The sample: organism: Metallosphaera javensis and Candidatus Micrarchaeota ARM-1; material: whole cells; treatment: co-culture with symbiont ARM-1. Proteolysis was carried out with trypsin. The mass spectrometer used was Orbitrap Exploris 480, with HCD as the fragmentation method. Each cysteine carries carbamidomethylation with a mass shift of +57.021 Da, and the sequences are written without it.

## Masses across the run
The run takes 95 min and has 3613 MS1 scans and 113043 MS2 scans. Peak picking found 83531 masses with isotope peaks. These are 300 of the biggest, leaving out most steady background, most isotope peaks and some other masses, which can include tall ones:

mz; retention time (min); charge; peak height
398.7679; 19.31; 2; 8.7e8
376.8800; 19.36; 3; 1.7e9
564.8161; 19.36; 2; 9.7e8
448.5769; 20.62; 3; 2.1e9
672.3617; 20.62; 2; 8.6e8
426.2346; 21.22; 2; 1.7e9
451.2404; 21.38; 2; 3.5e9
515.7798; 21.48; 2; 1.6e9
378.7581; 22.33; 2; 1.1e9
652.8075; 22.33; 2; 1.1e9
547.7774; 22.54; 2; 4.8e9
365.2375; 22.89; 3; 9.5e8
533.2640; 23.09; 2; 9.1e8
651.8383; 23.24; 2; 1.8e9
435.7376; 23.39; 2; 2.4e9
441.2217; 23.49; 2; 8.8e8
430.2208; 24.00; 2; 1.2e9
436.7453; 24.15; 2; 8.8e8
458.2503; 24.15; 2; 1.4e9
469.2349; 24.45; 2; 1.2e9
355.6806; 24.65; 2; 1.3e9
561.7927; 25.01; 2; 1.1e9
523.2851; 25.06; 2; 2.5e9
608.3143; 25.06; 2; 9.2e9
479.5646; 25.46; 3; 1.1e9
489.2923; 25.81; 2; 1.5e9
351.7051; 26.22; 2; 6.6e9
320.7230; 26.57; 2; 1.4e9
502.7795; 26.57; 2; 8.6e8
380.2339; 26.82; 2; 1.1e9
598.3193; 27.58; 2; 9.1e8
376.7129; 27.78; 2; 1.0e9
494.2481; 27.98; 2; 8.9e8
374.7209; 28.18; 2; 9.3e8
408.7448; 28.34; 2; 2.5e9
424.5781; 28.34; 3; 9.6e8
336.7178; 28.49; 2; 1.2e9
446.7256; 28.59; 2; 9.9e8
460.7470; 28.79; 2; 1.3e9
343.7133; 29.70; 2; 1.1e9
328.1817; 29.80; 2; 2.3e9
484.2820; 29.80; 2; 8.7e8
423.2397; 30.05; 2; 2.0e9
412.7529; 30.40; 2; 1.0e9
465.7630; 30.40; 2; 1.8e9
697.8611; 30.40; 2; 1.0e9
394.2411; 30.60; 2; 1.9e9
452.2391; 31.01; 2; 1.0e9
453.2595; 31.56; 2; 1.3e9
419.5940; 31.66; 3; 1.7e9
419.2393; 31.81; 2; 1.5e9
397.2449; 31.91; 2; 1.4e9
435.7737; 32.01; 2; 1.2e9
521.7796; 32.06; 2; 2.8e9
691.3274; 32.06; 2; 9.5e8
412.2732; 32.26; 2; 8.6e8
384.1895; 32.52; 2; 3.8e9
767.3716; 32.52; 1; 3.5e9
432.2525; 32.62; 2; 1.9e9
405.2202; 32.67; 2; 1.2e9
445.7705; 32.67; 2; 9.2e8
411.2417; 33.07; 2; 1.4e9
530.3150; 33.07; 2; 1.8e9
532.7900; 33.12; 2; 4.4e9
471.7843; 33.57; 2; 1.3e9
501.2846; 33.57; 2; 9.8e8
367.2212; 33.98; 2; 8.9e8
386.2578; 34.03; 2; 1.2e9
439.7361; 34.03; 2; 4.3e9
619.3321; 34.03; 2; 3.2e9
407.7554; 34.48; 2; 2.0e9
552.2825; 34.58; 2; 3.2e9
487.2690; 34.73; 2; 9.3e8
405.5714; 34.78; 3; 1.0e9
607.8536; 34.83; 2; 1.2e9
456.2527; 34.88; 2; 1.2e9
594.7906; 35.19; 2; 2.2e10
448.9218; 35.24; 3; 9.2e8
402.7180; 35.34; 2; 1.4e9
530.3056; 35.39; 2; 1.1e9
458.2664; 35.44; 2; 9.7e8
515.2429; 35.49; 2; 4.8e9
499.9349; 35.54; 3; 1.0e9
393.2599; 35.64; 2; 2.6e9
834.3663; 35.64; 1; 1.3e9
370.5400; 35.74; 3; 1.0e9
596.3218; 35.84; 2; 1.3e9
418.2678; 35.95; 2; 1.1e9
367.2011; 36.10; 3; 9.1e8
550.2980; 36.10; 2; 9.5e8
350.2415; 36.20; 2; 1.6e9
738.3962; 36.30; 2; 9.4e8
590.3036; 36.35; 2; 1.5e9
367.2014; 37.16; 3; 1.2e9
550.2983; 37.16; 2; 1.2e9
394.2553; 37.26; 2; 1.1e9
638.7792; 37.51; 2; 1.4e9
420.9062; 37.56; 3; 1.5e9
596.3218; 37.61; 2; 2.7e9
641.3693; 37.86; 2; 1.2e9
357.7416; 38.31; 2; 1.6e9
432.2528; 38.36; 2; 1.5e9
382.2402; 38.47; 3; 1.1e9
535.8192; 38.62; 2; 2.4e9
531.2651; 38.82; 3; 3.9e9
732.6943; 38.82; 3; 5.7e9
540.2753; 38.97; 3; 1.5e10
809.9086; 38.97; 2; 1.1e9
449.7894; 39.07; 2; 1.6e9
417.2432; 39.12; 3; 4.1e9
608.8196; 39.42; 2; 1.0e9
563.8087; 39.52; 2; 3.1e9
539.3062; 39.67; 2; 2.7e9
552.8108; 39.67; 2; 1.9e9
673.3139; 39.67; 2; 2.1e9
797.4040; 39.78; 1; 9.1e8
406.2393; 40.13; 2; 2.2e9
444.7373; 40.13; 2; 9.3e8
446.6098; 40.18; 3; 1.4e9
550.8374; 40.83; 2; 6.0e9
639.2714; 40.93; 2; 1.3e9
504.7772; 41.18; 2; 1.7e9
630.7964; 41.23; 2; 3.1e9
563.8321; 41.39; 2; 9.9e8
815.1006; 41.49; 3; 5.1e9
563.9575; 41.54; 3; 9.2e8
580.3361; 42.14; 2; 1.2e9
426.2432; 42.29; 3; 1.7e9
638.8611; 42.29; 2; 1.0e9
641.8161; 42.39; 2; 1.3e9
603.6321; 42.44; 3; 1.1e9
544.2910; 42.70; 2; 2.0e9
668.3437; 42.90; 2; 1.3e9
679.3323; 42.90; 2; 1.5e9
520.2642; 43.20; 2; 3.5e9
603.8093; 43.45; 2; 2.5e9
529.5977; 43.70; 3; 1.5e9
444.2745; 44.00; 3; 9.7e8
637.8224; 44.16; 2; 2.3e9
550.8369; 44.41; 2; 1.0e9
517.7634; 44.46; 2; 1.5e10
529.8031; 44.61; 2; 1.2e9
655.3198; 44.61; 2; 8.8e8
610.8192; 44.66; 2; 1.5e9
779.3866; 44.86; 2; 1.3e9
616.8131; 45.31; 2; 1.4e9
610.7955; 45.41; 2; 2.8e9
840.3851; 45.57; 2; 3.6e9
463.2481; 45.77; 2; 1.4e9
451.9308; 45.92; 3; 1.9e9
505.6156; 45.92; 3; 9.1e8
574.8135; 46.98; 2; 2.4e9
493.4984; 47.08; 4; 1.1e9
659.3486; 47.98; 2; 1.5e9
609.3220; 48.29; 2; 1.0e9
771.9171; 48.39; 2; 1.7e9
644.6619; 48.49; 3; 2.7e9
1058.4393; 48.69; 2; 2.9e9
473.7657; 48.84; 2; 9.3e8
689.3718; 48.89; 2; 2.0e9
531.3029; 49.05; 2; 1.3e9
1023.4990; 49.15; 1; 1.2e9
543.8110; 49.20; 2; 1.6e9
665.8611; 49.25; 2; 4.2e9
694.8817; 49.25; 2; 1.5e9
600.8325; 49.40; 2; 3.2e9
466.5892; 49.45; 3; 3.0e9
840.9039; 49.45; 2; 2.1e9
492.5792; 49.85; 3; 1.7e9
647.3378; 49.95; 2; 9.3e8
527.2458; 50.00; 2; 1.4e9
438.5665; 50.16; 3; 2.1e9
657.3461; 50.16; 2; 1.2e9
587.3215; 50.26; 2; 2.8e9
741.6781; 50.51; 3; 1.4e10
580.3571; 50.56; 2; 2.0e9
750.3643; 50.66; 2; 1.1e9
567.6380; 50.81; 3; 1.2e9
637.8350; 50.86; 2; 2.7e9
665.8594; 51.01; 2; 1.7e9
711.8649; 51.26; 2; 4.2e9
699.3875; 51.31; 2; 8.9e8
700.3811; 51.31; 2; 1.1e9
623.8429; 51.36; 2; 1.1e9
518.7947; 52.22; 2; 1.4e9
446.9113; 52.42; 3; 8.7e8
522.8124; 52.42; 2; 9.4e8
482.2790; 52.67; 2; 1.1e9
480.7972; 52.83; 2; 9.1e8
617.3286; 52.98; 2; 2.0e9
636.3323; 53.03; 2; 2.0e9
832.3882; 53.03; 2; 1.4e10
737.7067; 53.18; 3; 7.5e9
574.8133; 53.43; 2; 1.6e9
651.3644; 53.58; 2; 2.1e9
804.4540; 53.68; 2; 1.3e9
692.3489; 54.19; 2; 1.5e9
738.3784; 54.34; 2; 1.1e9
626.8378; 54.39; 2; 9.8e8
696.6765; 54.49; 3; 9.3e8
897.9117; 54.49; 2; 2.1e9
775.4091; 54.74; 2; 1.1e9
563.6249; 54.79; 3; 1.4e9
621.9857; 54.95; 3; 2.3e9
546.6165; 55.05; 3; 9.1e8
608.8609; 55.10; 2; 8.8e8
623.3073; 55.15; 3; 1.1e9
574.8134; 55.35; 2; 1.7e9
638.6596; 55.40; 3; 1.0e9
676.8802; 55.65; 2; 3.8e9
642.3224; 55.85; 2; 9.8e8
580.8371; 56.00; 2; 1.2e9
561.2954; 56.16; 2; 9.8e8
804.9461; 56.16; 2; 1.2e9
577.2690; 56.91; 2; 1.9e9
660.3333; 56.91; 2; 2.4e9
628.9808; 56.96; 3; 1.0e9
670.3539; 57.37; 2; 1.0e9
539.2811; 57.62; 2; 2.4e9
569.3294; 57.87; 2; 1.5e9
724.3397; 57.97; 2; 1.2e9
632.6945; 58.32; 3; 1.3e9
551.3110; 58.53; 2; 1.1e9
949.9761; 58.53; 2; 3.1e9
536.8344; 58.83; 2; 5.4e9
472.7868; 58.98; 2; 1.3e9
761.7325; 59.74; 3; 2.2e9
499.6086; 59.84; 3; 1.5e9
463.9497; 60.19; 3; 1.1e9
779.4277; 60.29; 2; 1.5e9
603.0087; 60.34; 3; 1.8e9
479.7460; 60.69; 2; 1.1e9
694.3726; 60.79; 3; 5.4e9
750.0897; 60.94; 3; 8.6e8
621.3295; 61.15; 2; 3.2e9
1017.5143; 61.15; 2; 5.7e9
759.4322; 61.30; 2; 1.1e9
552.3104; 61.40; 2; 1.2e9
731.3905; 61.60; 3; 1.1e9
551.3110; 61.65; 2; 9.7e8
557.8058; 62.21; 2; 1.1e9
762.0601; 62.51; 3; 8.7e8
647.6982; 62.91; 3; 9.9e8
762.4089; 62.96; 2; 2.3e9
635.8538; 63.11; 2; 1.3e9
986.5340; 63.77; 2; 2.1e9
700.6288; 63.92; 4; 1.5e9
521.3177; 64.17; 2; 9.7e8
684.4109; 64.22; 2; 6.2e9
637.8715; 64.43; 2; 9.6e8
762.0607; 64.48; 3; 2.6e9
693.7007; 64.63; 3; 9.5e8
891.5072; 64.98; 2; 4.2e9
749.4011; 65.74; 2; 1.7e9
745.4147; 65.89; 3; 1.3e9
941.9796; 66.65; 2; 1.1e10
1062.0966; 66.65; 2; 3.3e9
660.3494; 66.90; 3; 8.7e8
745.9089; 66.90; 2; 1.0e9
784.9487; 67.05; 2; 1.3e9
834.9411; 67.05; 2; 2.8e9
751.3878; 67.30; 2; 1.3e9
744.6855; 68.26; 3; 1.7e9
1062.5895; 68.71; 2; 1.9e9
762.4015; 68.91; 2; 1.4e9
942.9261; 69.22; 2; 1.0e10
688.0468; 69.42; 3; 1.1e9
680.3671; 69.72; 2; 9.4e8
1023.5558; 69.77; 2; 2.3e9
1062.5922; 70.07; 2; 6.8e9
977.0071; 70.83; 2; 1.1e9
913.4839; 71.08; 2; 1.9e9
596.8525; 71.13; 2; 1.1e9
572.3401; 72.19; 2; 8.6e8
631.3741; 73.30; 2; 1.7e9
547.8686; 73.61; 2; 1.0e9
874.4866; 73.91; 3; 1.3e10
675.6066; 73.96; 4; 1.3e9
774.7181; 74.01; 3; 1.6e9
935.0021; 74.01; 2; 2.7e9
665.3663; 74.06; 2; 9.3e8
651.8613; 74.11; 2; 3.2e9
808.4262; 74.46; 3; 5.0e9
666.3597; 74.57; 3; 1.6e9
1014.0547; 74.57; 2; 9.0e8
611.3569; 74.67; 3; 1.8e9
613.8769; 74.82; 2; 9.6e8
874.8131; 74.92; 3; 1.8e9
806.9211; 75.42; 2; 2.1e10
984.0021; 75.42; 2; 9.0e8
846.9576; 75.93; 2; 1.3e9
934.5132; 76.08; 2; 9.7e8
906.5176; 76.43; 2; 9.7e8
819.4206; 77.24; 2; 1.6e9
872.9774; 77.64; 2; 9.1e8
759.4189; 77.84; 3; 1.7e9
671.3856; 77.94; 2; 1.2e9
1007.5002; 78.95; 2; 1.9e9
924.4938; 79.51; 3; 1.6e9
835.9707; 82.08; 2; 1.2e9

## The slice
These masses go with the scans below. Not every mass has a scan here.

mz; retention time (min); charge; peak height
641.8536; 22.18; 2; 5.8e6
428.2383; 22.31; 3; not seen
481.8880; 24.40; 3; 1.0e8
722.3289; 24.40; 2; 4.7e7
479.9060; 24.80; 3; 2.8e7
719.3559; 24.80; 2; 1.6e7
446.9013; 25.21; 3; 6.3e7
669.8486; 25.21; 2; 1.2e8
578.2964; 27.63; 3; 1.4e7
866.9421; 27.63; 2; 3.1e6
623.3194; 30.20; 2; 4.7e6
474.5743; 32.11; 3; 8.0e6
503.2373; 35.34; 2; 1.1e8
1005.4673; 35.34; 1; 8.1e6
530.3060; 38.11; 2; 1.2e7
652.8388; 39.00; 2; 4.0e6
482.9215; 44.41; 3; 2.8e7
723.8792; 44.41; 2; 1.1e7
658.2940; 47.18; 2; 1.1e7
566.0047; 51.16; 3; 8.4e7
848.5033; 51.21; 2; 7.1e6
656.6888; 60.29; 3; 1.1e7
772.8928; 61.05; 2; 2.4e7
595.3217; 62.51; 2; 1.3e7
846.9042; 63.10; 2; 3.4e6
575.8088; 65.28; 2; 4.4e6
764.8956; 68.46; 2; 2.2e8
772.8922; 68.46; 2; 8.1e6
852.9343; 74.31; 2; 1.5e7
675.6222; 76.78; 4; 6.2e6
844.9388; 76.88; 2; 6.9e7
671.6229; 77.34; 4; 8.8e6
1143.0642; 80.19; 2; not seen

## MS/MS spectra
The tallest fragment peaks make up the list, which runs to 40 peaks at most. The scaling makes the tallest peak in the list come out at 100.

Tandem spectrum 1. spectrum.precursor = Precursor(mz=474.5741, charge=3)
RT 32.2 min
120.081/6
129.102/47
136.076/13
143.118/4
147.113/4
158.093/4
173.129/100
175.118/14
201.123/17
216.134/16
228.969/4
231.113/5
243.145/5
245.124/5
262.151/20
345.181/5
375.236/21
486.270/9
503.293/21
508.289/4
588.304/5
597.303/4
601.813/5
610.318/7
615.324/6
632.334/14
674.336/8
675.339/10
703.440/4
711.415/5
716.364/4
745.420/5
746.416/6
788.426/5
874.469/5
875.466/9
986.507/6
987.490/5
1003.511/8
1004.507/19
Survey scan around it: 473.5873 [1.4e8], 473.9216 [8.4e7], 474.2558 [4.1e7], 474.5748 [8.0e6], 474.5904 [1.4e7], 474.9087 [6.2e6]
Top candidate: no peptide assigned

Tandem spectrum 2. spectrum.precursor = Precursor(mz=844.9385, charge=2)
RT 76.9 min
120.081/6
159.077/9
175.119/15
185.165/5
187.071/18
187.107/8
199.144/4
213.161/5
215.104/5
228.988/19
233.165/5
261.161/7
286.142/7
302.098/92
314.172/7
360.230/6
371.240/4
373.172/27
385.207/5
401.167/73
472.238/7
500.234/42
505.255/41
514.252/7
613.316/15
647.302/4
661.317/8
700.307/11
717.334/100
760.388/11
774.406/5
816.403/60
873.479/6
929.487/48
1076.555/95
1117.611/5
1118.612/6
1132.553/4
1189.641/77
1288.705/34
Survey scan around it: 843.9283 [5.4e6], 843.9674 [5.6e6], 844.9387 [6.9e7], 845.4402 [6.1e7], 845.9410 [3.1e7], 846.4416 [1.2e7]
Top candidate: DADVVIFLVPDMAQR [99%]
What each peak is:
mz,ion
120.081,immonium F
159.077,a2
175.119,y1
185.165,internal VI-CO
187.071,b2
187.107,internal DV-CO
199.144,internal VV
213.161,internal VI
215.104,internal DV
233.165,internal IF-CO
261.161,internal IF
286.142,internal ADV
302.098,b3
314.172,internal DVV
360.230,internal VIF
373.172,a4
385.207,internal ADVV
401.167,b4
472.238,a5
500.234,b5
505.255,y4
613.316,b6
700.307,y6-NH3
717.334,y6
760.388,b7
816.403,y7
873.479,b8
929.487,y8
1076.555,y9
1189.641,y10
1288.705,y11

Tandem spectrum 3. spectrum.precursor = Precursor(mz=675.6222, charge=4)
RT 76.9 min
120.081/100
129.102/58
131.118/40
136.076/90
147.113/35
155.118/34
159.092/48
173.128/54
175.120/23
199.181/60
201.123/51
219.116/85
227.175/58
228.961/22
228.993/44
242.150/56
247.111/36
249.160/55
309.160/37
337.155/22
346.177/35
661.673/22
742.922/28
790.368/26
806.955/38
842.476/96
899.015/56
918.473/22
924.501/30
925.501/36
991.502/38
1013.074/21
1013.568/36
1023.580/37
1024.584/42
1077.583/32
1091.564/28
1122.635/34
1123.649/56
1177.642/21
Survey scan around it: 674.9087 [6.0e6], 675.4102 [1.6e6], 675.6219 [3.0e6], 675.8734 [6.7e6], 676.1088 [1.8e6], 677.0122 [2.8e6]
Top candidate: M[+15.9949]VVSLEDLLAQADALRK[+14.0157]EIDALQK [15%]; M[+15.9949]VVSLEDLLAQAD[+14.0157]ALRKEIDALQK [10%]; M[+15.9949]VVSLEDLLAQADALRKEID[+14.0157]ALQK [10%]
What each peak is, assuming the first:
mz,ion
129.102,y1-H2O
147.113,y1
219.116,a2
247.111,b2
346.177,b3
742.922,y13²⁺
790.368,b7
806.955,y14²⁺
842.476,y15²⁺
899.015,y16²⁺
1013.074,y18²⁺
1013.568,y18²⁺ isotope
1077.583,y19²⁺
1177.642,y21²⁺

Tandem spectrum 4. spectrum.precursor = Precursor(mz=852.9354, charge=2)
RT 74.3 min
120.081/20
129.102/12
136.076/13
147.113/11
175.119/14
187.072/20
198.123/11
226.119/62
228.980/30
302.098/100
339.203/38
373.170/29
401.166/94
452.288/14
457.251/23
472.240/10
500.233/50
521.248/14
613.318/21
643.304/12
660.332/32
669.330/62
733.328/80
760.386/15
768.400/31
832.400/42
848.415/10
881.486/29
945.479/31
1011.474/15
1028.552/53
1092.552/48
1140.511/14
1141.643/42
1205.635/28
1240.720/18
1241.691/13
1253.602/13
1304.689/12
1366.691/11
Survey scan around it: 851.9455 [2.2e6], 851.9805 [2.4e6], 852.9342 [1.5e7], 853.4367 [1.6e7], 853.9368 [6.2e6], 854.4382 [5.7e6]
Compared with scan 2, this peptide measures about 15.99 Da heavier. Recurring here: that scan's b2, b3, b4, b5, b6, b7 and y1. Shifted by that mass: scan 2's y4 to 521.248, y6 to 733.328, y7 to 832.400, y8 to 945.479, y9 to 1092.552.
Top candidate: DADVVIFLVPDM[+15.9949]AQR [99%]
What each peak is:
mz,ion
120.081,immonium F
175.119,y1
187.072,b2
302.098,b3
373.170,a4
401.166,b4
457.251,y4-CH4SO
472.240,a5
500.233,b5
521.248,y4
613.318,b6
669.330,y6-CH4SO
733.328,y6
760.386,b7
768.400,y7-CH4SO
832.400,y7
881.486,y8-CH4SO
945.479,y8
1028.552,y9-CH4SO
1092.552,y9
1205.635,y10
1304.689,y11

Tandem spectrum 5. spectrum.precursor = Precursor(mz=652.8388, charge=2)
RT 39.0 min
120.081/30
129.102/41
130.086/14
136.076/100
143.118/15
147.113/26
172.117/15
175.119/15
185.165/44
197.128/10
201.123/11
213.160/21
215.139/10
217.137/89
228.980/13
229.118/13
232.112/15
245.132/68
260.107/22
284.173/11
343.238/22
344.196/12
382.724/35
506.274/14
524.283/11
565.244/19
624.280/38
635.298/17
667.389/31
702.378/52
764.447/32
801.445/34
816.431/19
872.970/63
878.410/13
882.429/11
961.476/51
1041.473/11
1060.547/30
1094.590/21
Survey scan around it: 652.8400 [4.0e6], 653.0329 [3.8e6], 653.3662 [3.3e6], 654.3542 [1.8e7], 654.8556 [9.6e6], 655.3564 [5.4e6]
Top candidate: MLVCVGSTNPVK [99%]
What each peak is:
mz,ion
129.102,y1-H2O
130.086,y1-NH3
147.113,y1
217.137,a2
245.132,b2
343.238,y3
344.196,b3
702.378,y7
801.445,y8
961.476,y9
1060.547,y10

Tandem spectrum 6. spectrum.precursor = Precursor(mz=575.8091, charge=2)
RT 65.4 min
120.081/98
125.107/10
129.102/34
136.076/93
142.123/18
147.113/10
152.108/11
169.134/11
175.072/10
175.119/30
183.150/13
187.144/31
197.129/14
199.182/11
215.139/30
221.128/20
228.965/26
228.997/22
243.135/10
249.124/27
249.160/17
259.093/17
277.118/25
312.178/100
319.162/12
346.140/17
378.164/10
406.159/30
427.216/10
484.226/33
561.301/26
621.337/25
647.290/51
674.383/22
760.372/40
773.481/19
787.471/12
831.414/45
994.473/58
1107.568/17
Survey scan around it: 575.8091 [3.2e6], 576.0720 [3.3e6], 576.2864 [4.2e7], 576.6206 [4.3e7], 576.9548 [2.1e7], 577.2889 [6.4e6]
Top candidate: not identified

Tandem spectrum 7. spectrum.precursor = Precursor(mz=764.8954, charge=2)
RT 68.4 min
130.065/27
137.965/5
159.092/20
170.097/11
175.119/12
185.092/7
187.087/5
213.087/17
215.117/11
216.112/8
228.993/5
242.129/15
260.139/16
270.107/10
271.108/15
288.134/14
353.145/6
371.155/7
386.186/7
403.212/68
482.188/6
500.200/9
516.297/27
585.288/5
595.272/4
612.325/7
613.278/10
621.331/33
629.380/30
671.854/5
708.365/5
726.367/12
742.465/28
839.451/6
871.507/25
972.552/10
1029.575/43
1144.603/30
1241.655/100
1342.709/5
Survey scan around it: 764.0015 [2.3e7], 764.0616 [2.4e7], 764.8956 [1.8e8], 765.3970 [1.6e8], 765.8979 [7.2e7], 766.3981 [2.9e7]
Top candidate: WTPDGSE[+14.0157]LLIPMR [55%]
What each peak is:
mz,ion
159.092,immonium W
175.119,y1
185.092,internal PD-CO
213.087,internal PD
260.139,a2
270.107,internal PDG
288.134,b2
371.155,internal TPDG
386.186,y3-NH3
403.212,y3
500.200,internal PDGSE[+14.0157]
516.297,y4
612.325,y11-H2O²⁺
613.278,internal PDGSE[+14.0157]L
621.331,y11²⁺
629.380,y5
671.854,y12²⁺
742.465,y6
972.552,y8
1029.575,y9
1144.603,y10
1241.655,y11
1342.709,y12

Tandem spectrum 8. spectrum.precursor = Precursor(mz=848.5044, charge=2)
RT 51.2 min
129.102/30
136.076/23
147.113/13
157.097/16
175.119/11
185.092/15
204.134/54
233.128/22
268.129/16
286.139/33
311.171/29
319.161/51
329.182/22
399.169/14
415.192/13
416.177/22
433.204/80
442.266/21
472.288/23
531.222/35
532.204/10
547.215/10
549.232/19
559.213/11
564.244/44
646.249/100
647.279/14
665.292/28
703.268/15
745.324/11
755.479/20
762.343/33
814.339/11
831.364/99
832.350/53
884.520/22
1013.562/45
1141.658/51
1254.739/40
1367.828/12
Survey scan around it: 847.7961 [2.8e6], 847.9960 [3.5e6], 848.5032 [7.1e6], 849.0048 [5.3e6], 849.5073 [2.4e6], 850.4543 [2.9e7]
Top candidate: VTQILKEEGILPLSR [99%]
What each peak is:
mz,ion
175.119,y1
311.171,b3-H2O
329.182,b3
442.266,b4
472.288,y4
755.479,y7
884.520,y8
1013.562,y9
1141.658,y10
1254.739,y11
1367.828,y12

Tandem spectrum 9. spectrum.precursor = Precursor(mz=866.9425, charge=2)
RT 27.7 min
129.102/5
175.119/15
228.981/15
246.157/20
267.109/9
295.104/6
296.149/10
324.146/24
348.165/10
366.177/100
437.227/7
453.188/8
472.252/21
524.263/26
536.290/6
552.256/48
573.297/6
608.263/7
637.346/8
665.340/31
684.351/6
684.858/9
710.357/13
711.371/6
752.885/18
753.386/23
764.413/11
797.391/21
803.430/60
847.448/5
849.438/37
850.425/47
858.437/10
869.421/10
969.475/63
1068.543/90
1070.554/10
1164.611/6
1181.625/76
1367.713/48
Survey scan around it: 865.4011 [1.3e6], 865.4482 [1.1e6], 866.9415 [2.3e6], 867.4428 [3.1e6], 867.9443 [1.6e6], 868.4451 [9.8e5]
Top candidate: none found

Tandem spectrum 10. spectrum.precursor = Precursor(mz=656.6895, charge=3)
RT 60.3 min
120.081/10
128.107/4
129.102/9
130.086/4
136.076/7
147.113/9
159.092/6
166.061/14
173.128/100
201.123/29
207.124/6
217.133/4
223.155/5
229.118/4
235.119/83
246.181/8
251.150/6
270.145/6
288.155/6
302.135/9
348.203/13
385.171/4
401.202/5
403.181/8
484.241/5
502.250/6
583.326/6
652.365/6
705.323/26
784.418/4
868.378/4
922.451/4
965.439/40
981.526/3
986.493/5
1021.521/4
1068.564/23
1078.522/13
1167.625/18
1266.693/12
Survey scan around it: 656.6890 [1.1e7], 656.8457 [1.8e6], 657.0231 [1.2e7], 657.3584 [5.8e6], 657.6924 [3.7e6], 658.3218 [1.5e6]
Top candidate: SISLSDVVVSDTIYKDVK [99%]
What each peak is:
mz,ion
129.102,y1-H2O
130.086,y1-NH3
136.076,immonium Y
147.113,y1
173.128,a2
201.123,b2
246.181,y2
270.145,b3-H2O
288.155,b3
302.135,internal SDV
401.202,internal SDVV
403.181,internal SLSD
652.365,y5
784.418,y14²⁺
981.526,y8
1068.564,y9
1167.625,y10
1266.693,y11

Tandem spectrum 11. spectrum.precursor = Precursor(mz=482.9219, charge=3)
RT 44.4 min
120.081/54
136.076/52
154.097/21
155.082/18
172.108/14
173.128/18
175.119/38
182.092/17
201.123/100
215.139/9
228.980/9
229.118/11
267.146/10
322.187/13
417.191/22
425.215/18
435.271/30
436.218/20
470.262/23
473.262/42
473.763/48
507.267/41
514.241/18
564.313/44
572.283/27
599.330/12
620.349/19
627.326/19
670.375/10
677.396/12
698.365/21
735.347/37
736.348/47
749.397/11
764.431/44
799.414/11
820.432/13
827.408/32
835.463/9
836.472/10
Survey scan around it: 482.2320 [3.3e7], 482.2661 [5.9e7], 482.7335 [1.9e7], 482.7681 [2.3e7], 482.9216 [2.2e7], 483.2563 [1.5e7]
Top candidate: RMEPIAEIAFNR [99%]
What each peak is:
mz,ion
120.081,immonium F
175.119,y1
417.191,b3
507.267,y4
514.241,b4
599.330,a5
620.349,y5
627.326,b5
670.375,a6
698.365,b6
749.397,y6
799.414,a7
820.432,y7
827.408,b7
Apparently also in the isolation window: QASLELFR, 2+, precursor 482.27. Ions: y2 322.187, y3 435.271, y4 564.313, y5 677.396, y6 764.431, y7 835.463

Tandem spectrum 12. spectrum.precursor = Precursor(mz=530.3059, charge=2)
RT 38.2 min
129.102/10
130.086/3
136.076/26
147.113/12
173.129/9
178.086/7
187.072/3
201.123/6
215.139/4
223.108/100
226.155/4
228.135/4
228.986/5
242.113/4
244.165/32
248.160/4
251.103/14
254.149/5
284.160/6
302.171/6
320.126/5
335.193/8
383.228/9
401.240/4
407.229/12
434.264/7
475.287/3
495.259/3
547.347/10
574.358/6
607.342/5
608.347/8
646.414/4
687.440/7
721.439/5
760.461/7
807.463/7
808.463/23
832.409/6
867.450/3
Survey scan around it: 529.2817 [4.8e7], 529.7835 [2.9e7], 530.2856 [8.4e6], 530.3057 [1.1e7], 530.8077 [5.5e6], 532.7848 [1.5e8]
Top candidate: EGINVIVSTK [99%]
What each peak is:
mz,ion
129.102,y1-H2O
130.086,y1-NH3
147.113,y1
187.072,b2
248.160,y2
335.193,y3
434.264,y4
495.259,b5-H2O
547.347,y5
608.347,b6-H2O
646.414,y6
760.461,y7

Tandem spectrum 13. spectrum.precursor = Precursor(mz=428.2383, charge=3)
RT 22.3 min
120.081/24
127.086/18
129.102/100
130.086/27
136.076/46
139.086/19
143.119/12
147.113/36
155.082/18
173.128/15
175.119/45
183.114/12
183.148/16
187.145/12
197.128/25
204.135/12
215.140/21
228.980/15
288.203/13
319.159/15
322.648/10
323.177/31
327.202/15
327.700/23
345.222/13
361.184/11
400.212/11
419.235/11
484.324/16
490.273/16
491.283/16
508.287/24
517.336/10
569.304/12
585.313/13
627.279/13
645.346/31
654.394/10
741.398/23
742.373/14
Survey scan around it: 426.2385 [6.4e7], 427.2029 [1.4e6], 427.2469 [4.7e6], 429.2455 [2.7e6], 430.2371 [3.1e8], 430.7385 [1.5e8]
Top candidate: LGELTDHELKK [90%]
What each peak is:
mz,ion
129.102,y1-H2O
130.086,y1-NH3
143.119,a2
147.113,y1
327.700,y5²⁺
517.336,y4
585.313,y10²⁺
654.394,y5

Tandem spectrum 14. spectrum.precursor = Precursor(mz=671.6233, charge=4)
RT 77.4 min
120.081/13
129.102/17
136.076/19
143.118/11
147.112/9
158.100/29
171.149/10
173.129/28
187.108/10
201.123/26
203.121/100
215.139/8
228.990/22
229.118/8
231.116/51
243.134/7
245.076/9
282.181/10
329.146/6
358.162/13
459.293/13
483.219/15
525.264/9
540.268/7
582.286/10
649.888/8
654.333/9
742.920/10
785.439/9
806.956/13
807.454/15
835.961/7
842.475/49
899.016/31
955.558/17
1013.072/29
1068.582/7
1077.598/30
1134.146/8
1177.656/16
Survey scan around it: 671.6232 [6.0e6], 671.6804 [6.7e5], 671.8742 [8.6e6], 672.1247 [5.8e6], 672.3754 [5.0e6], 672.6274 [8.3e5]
Top candidate: MVVSLEDLLAQADALRK[+14.0157]EIDALQK [40%]; MVVSLEDLLAQADALRKEID[+14.0157]ALQK [25%]; MVVSLEDLLAQADALRKE[+14.0157]IDALQK [10%]; MVVSLEDLLAQADALR[+14.0157]KEIDALQK [10%]
What each peak is, assuming the first:
mz,ion
129.102,y1-H2O
147.112,y1
173.129,internal SL-CO
187.108,internal VS
201.123,internal SL
203.121,a2
215.139,internal LE-CO
229.118,internal DL
231.116,b2
243.134,internal LE
245.076,internal ED
358.162,internal LED
459.293,y4
649.888,y11²⁺
742.920,y13²⁺
785.439,y21³⁺
806.956,y14²⁺
807.454,y14²⁺ isotope
842.475,y15²⁺
899.016,y16²⁺
955.558,y17²⁺
1013.072,y18²⁺
1068.582,y19-H2O²⁺
1077.598,y19²⁺
1134.146,y20²⁺
1177.656,y21²⁺

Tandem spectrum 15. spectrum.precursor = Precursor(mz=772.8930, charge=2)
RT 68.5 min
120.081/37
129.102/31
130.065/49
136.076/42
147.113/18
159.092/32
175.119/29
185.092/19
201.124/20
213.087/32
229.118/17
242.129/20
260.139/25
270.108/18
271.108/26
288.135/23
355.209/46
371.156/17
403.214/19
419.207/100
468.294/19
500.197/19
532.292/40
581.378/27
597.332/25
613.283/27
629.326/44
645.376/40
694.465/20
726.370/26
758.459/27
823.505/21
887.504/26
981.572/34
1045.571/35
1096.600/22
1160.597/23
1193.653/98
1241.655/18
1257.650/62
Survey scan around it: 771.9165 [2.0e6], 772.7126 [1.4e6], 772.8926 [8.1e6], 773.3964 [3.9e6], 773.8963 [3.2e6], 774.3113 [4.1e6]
Top candidate: WTPDGSE[+14.0157]LLIPM[+15.9949]R [35%]; WTPD[+14.0157]GSELLIPM[+15.9949]R [20%]
What each peak is, assuming the first:
mz,ion
159.092,immonium W
175.119,y1
260.139,a2
270.108,internal PDG
288.135,b2
355.209,y3-CH4SO
371.156,internal TPDG
419.207,y3
468.294,y4-CH4SO
500.197,internal PDGSE[+14.0157]
532.292,y4
581.378,y5-CH4SO
597.332,y11-CH4SO²⁺
613.283,internal PDGSE[+14.0157]L
629.326,y11²⁺
645.376,y5
694.465,y6-CH4SO
758.459,y6
981.572,y9-CH4SO
1045.571,y9
1096.600,y10-CH4SO
1160.597,y10
1193.653,y11-CH4SO
1257.650,y11

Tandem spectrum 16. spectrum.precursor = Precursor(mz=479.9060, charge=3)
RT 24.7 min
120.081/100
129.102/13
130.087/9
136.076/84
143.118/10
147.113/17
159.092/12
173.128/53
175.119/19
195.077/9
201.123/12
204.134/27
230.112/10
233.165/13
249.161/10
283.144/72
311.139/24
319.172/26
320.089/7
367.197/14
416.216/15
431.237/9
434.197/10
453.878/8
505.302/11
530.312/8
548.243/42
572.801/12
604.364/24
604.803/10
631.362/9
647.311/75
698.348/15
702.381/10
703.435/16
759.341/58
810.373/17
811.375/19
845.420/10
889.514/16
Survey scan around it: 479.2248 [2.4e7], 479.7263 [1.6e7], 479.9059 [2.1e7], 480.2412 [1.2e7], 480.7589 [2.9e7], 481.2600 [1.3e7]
Top candidate: TQDGM[+15.9949]WVVK[+14.0157]TDK [25%]; TQDGM[+15.9949]WVVKTD[+14.0157]K [15%]
What each peak is, assuming the first:
mz,ion
129.102,y1-H2O
130.087,y1-NH3
147.113,y1
159.092,immonium W
230.112,b2
505.302,y4
572.801,y10-CH4SO²⁺
604.364,y5
604.803,y10²⁺
703.435,y6
889.514,y7

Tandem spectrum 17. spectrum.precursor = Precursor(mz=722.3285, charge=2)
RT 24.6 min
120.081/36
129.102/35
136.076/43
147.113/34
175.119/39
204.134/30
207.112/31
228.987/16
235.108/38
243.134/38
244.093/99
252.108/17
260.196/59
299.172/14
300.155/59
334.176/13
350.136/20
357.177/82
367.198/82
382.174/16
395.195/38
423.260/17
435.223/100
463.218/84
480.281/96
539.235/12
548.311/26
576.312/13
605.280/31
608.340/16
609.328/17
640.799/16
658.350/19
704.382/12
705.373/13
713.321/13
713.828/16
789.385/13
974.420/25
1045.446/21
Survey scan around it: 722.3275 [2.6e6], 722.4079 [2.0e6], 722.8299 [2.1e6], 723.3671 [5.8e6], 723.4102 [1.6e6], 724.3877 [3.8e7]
Top candidate: YAFASDEEEARR [90%]
What each peak is:
mz,ion
120.081,immonium F
136.076,immonium Y
175.119,y1
207.112,a2
235.108,b2
382.174,b3
395.195,y6²⁺
605.280,y10²⁺
640.799,y11²⁺
713.321,precursor-H2O²⁺
713.828,precursor-H2O²⁺ isotope
789.385,y6
974.420,y8-NH3
1045.446,y9-NH3

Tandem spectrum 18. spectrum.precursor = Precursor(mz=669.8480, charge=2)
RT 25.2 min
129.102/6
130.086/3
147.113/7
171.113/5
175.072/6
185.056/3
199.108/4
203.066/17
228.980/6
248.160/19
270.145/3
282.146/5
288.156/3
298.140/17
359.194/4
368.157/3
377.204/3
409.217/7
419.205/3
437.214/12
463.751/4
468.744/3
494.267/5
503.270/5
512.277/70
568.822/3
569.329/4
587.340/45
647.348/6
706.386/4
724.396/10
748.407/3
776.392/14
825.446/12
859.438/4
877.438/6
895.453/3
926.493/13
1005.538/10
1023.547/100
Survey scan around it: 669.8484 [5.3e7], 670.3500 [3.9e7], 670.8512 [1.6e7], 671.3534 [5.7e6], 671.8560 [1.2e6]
Top candidate: DSIPTTHPIETK [99%]
What each peak is:
mz,ion
129.102,y1-H2O
130.086,y1-NH3
147.113,y1
171.113,internal PT-CO
175.072,a2
185.056,b2-H2O
199.108,internal PT
203.066,b2
248.160,y2
288.156,a3
298.140,b3-H2O
359.194,y3-H2O
377.204,y3
437.214,internal PTTH
463.751,y8²⁺
503.270,y9-H2O²⁺
512.277,y9²⁺
568.822,y10²⁺
569.329,y5-H2O
587.340,y5
647.348,internal PTTHPI
706.386,y6-H2O
724.396,y6
825.446,y7
926.493,y8
1005.538,y9-H2O
1023.547,y9

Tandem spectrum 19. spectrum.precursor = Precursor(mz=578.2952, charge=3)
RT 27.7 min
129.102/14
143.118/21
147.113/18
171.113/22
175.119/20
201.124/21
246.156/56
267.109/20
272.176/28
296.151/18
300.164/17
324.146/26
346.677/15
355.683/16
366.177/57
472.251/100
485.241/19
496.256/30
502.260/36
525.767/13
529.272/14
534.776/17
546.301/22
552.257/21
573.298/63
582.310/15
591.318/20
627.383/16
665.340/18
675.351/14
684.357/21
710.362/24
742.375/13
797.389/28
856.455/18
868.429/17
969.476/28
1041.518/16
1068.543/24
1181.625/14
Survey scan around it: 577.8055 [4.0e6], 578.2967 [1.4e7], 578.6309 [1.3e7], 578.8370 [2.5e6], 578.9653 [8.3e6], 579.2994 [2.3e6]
Top candidate: unknown

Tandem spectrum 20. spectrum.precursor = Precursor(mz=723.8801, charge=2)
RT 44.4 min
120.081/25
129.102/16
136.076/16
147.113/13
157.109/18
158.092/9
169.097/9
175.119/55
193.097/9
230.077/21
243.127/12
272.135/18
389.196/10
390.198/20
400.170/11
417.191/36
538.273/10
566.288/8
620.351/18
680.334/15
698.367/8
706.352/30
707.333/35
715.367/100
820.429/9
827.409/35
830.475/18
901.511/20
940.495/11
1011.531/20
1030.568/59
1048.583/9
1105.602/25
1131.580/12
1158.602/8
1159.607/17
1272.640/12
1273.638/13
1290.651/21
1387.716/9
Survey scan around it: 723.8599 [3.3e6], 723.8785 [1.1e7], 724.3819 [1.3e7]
The same neutral mass as scan 11, in a different charge state and at about the same time. Shared peaks include scan 11's b3, b6, b7, y1, y5 and y7.
Top candidate: RMEPIAEIAFNR [99%]
What each peak is:
mz,ion
120.081,immonium F
157.109,y1-H2O
158.092,y1-NH3
175.119,y1
272.135,y2-NH3
389.196,a3
417.191,b3
620.351,y5
698.367,b6
715.367,precursor-NH3²⁺
820.429,y7
827.409,b7
940.495,b8
1011.531,b9
1030.568,y9
1158.602,b10
1159.607,y10
1272.640,b11
1273.638,b11 isotope
1290.651,y11

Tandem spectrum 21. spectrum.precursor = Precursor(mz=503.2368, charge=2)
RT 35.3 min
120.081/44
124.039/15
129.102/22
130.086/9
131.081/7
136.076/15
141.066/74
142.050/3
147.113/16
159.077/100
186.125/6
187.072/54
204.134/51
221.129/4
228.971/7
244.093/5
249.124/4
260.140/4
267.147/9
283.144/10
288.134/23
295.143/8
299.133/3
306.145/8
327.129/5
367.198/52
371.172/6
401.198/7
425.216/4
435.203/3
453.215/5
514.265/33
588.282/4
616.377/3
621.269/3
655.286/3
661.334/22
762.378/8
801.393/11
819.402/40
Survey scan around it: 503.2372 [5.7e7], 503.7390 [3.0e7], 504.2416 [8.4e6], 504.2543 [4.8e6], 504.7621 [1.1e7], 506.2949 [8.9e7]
Top candidate: GEGTFFYGK [99%]
What each peak is:
mz,ion
120.081,immonium F
129.102,y1-H2O
130.086,y1-NH3
136.076,immonium Y
147.113,y1
159.077,a2
186.125,y2-H2O
187.072,b2
204.134,y2
244.093,b3
249.124,y4-NH3²⁺
267.147,internal FF-CO
288.134,internal GTF-H2O
295.143,internal FF
306.145,internal GTF
327.129,b4-H2O
367.198,y3
401.198,y7-H2O²⁺
453.215,internal GTFF
514.265,y4
621.269,b6-H2O
661.334,y5
762.378,y6
801.393,y7-H2O
819.402,y7

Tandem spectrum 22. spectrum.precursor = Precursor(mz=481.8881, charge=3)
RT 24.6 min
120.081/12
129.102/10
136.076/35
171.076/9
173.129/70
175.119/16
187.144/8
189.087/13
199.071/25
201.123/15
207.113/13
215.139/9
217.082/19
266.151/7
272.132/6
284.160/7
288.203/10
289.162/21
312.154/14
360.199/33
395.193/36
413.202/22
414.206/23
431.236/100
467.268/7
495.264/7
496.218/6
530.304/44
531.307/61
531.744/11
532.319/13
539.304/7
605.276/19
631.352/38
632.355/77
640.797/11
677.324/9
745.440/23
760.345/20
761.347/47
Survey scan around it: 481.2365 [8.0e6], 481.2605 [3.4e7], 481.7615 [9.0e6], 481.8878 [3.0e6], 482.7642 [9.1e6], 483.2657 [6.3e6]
The same neutral mass as scan 17, at another charge and at about the same time. Shared peaks include that scan's y1, y6²⁺, y10²⁺ and y11²⁺.
Top candidate: YAFASDEEEARR [99%]
What each peak is:
mz,ion
120.081,immonium F
136.076,immonium Y
175.119,y1
207.113,a2
266.151,y4²⁺
395.193,y6²⁺
496.218,y8²⁺
531.307,y4
531.744,y9²⁺
605.276,y10²⁺
640.797,y11²⁺

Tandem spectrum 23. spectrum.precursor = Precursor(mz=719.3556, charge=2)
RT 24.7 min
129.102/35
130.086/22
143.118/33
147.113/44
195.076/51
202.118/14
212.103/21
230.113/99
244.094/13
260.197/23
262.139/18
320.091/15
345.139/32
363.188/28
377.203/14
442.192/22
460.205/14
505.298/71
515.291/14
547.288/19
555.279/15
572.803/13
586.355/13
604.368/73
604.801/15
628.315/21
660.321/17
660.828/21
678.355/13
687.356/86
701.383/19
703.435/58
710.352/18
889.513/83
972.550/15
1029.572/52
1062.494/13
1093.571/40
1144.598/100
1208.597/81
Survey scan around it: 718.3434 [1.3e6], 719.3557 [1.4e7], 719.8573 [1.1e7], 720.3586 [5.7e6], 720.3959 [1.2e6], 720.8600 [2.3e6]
Top candidate: TQDGM[+15.9949]WVVK[+14.0157]TDK [85%]
What each peak is:
mz,ion
129.102,y1-H2O
130.086,y1-NH3
147.113,y1
202.118,a2
212.103,b2-H2O
230.113,b2
244.094,internal QD
262.139,y2
320.091,internal DGM[+15.9949]
345.139,b3
363.188,y3
505.298,y4
515.291,y9-CH4SO²⁺
547.288,y9²⁺
572.803,y10-CH4SO²⁺
586.355,y5-H2O
604.368,y5
604.801,y10²⁺
660.321,y11-NH3²⁺
660.828,y11-NH3²⁺ isotope
687.356,precursor-CH4SO²⁺
703.435,y6
710.352,precursor-H2O²⁺
889.513,y7
972.550,y8-CH4SO
1029.572,y9-CH4SO
1093.571,y9
1144.598,y10-CH4SO
1208.597,y10

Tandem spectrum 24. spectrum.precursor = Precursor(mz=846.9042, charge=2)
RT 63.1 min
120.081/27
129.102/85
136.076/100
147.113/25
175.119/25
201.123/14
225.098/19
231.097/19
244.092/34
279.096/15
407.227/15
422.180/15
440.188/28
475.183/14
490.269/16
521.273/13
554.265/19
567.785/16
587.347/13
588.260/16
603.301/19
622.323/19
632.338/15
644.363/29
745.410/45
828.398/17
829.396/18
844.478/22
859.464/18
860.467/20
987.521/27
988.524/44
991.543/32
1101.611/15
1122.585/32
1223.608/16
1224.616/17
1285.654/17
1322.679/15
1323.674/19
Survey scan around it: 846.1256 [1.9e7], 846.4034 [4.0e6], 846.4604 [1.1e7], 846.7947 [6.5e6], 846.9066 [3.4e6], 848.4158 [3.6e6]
Top candidate: GDAYYMFVTGPEITK at M+1 [99%]
What each peak is:
mz,ion
120.081,immonium F
129.102,y1-H2O
136.076,immonium Y
147.113,y1
244.092,b3
587.347,y5
644.363,y6
745.410,y7
844.478,y8
991.543,y9
1122.585,y10
1285.654,y11

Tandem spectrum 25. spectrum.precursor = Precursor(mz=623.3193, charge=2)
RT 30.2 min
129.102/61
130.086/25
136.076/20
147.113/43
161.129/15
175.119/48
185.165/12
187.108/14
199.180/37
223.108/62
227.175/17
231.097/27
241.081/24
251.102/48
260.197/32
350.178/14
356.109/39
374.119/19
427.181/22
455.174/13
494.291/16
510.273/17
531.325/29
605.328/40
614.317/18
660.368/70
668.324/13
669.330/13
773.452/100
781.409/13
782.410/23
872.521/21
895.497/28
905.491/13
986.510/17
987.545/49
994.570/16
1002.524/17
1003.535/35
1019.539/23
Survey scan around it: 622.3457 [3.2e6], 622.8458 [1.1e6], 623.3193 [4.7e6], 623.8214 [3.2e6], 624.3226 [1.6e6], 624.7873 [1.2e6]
Top candidate: none found

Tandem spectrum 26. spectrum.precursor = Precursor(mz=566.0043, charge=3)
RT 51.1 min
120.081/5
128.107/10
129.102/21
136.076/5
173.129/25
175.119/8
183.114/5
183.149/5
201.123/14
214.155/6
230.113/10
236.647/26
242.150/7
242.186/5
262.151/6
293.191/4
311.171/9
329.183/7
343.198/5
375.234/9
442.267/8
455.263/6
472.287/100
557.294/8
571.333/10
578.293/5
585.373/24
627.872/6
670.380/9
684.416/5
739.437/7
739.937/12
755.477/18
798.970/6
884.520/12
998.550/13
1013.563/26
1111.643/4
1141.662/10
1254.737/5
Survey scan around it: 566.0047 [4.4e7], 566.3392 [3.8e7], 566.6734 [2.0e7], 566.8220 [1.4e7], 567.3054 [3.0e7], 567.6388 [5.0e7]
Same neutral mass as scan 8, in a different charge state and at about the same time. Shared peaks include scan 8's b4, y1, y4, y7, y8, y9, y10 and y11.
Top candidate: VTQILKEEGILPLSR [99%]
What each peak is:
mz,ion
173.129,a2
175.119,y1
183.114,b2-H2O
201.123,b2
214.155,internal QI-CO
230.113,internal TQ
236.647,y4²⁺
242.150,internal QI
242.186,internal LK
262.151,y2
293.191,y5²⁺
311.171,b3-H2O
329.183,b3
343.198,internal TQI
375.234,y3
442.267,b4
455.263,y4-NH3
472.287,y4
571.333,y10²⁺
585.373,y5
627.872,y11²⁺
684.416,y12²⁺
739.437,y13-H2O²⁺
739.937,y13-NH3²⁺
755.477,y7
798.970,y14²⁺
884.520,y8
998.550,b9
1013.563,y9
1111.643,b10
1141.662,y10
1254.737,y11

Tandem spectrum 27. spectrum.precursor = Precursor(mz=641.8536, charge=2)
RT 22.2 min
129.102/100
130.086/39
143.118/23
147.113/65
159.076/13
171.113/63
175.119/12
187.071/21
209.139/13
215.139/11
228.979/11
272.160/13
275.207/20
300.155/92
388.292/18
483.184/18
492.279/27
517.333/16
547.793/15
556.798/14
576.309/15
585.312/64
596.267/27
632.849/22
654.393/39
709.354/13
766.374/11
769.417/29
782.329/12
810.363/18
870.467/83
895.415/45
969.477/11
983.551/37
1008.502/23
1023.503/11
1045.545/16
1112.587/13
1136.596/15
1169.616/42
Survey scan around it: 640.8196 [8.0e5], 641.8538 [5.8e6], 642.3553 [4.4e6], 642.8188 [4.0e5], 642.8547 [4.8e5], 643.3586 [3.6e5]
The same neutral mass as scan 13, in a different charge state and at about the same time. The peaks in common include scan 13's y1, y4, y5 and y10²⁺.
Top candidate: LGELTDHELKK [99%]
What each peak is:
mz,ion
129.102,y1-H2O
130.086,y1-NH3
143.118,a2
147.113,y1
159.076,internal GE-CO
171.113,b2
187.071,internal GE
215.139,internal LT
272.160,a3
275.207,y2
300.155,b3
388.292,y3
483.184,internal TDHE
492.279,y8²⁺
517.333,y4
547.793,y9-H2O²⁺
556.798,y9²⁺
576.309,y10-H2O²⁺
585.312,y10²⁺
632.849,precursor-H2O²⁺
654.393,y5
766.374,b7
769.417,y6
870.467,y7
895.415,b8
983.551,y8
1008.502,b9
1112.587,y9
1136.596,b10
1169.616,y10

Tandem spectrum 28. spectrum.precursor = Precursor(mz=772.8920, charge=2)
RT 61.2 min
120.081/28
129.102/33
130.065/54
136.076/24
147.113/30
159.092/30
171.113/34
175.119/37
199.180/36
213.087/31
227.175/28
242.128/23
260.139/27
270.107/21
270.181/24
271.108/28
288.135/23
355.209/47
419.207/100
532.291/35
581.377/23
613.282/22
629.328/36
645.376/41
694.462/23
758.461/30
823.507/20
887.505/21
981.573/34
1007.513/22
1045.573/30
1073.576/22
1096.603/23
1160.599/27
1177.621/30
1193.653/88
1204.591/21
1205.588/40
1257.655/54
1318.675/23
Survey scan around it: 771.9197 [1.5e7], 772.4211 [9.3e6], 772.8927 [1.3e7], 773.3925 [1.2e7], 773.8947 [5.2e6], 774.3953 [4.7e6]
Top candidate: WTPDGSE[+14.0157]LLIPM[+15.9949]R [35%]; WTPD[+14.0157]GSELLIPM[+15.9949]R [20%]
What each peak is, assuming the first:
mz,ion
159.092,immonium W
175.119,y1
260.139,a2
270.107,internal PDG
288.135,b2
355.209,y3-CH4SO
419.207,y3
532.291,y4
581.377,y5-CH4SO
613.282,internal PDGSE[+14.0157]L
629.328,y11²⁺
645.376,y5
694.462,y6-CH4SO
758.461,y6
981.573,y9-CH4SO
1045.573,y9
1096.603,y10-CH4SO
1160.599,y10
1193.653,y11-CH4SO
1257.655,y11

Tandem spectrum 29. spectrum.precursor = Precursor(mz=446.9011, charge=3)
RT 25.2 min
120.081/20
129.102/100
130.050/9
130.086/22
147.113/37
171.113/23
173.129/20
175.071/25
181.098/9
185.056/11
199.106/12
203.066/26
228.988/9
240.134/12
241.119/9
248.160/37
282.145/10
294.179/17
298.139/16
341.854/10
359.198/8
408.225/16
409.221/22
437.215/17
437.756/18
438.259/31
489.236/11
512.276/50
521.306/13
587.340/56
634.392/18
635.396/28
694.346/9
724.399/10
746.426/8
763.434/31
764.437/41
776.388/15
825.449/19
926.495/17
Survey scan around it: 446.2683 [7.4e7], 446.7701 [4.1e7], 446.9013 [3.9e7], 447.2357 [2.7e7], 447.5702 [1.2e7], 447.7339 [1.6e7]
The same neutral mass as scan 18, at another charge and at about the same time. The peaks in common include that scan's b2, y1, y2, y5, y6, y7, y8 and y9²⁺.
Top candidate: DSIPTTHPIETK [99%]
What each peak is:
mz,ion
129.102,y1-H2O
130.086,y1-NH3
147.113,y1
171.113,internal PT-CO
175.071,a2
181.098,internal PT-H2O
185.056,b2-H2O
199.106,internal PT
203.066,b2
248.160,y2
298.139,b3-H2O
341.854,y9³⁺
359.198,y3-H2O
437.215,internal PTTH
512.276,y9²⁺
587.340,y5
724.399,y6
825.449,y7
926.495,y8

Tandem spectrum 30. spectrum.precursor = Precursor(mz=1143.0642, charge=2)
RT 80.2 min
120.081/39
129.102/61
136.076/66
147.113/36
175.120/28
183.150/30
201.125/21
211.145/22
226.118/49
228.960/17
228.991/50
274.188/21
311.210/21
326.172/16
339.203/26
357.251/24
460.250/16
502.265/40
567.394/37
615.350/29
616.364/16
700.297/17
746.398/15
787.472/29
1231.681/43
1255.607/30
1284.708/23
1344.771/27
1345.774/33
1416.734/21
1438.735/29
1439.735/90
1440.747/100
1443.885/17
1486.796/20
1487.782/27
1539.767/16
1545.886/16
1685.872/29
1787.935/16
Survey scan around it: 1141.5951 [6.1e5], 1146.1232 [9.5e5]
Top candidate: PGAIYLMVANPVDMMASVFMK [75%]
What each peak is:
mz,ion
120.081,immonium F
129.102,y1-H2O
136.076,immonium Y
147.113,y1
226.118,b3
311.210,a4
339.203,b4
502.265,b5
615.350,b6
746.398,b7
1255.607,y11
1539.767,y14

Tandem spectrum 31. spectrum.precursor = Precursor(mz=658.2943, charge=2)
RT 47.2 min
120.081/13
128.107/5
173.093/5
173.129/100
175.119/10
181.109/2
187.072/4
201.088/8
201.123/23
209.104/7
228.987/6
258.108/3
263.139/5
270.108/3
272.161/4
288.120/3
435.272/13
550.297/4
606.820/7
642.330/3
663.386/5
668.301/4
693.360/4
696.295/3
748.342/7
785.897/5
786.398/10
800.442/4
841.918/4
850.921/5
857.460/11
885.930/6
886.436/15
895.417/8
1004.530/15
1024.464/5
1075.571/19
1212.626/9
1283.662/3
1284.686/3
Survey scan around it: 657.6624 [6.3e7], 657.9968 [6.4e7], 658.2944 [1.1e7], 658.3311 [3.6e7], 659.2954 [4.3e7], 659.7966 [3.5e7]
Top candidate: GSFEFSDEELR [80%]
What each peak is:
mz,ion
120.081,immonium F
175.119,y1
748.342,y6
895.417,y7
1024.464,y8
Apparently also in the isolation window: SIAEGETAHAFGHLDFIR, 3+, precursor 657.66. Ions: b2 201.123, b3 272.161, y3 435.272, y4 550.297, y5 663.386, y6 800.442, y7 857.460, y8 1004.530, y9 1075.571, y10 1212.626, y11 1283.662

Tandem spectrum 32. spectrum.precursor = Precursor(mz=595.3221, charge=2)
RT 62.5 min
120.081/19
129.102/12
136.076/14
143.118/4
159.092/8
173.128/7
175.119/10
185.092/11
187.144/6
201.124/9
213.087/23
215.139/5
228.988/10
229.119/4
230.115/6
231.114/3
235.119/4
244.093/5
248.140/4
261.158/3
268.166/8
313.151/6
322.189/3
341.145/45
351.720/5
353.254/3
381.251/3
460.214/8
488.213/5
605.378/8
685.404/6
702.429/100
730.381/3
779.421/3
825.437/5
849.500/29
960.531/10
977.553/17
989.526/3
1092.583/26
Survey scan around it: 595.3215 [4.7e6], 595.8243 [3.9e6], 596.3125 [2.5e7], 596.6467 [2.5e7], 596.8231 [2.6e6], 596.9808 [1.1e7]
Top candidate: PDQFPGLIFR [99%]
What each peak is:
mz,ion
120.081,immonium F
175.119,y1
185.092,a2
213.087,b2
244.093,internal DQ
261.158,internal IF
268.166,internal PGL
313.151,a3
322.189,y2
341.145,b3
351.720,y6²⁺
381.251,internal PGLI
488.213,b4
605.378,y5
685.404,y6-NH3
702.429,y6
849.500,y7
960.531,y8-NH3
977.553,y8
1092.583,y9

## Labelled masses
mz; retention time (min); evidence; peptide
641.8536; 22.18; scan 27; LGELTDHELKK
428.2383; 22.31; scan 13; LGELTDHELKK
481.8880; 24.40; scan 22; YAFASDEEEARR
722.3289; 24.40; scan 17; YAFASDEEEARR
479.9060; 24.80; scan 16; TQDGM[+15.9949]WVVK[+14.0157]TDK (only a guess)
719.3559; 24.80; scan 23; TQDGM[+15.9949]WVVK[+14.0157]TDK
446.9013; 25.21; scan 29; DSIPTTHPIETK
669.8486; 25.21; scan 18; DSIPTTHPIETK
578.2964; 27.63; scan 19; not assigned
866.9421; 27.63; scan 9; not assigned
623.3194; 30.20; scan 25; not assigned
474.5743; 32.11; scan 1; not assigned
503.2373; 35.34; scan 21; GEGTFFYGK
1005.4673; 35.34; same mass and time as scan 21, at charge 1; GEGTFFYGK
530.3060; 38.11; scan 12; EGINVIVSTK
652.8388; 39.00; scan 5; MLVCVGSTNPVK
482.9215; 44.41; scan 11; RMEPIAEIAFNR
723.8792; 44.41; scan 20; RMEPIAEIAFNR
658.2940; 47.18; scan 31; GSFEFSDEELR (uncertain)
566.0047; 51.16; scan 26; VTQILKEEGILPLSR
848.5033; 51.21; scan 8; VTQILKEEGILPLSR
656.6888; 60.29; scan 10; SISLSDVVVSDTIYKDVK
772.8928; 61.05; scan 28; WTPDGSE[+14.0157]LLIPM[+15.9949]R (only a guess)
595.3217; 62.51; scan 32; PDQFPGLIFR
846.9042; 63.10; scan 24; GDAYYMFVTGPEITK at M+1
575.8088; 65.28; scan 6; not assigned
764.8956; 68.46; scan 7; WTPDGSE[+14.0157]LLIPMR (uncertain)
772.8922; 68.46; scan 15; WTPDGSE[+14.0157]LLIPM[+15.9949]R (only a guess)
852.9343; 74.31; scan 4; DADVVIFLVPDM[+15.9949]AQR
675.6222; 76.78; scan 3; M[+15.9949]VVSLEDLLAQADALRK[+14.0157]EIDALQK (only a guess)
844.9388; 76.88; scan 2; DADVVIFLVPDMAQR
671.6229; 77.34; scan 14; MVVSLEDLLAQADALRK[+14.0157]EIDALQK (site uncertain)
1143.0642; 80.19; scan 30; PGAIYLMVANPVDMMASVFMK (uncertain)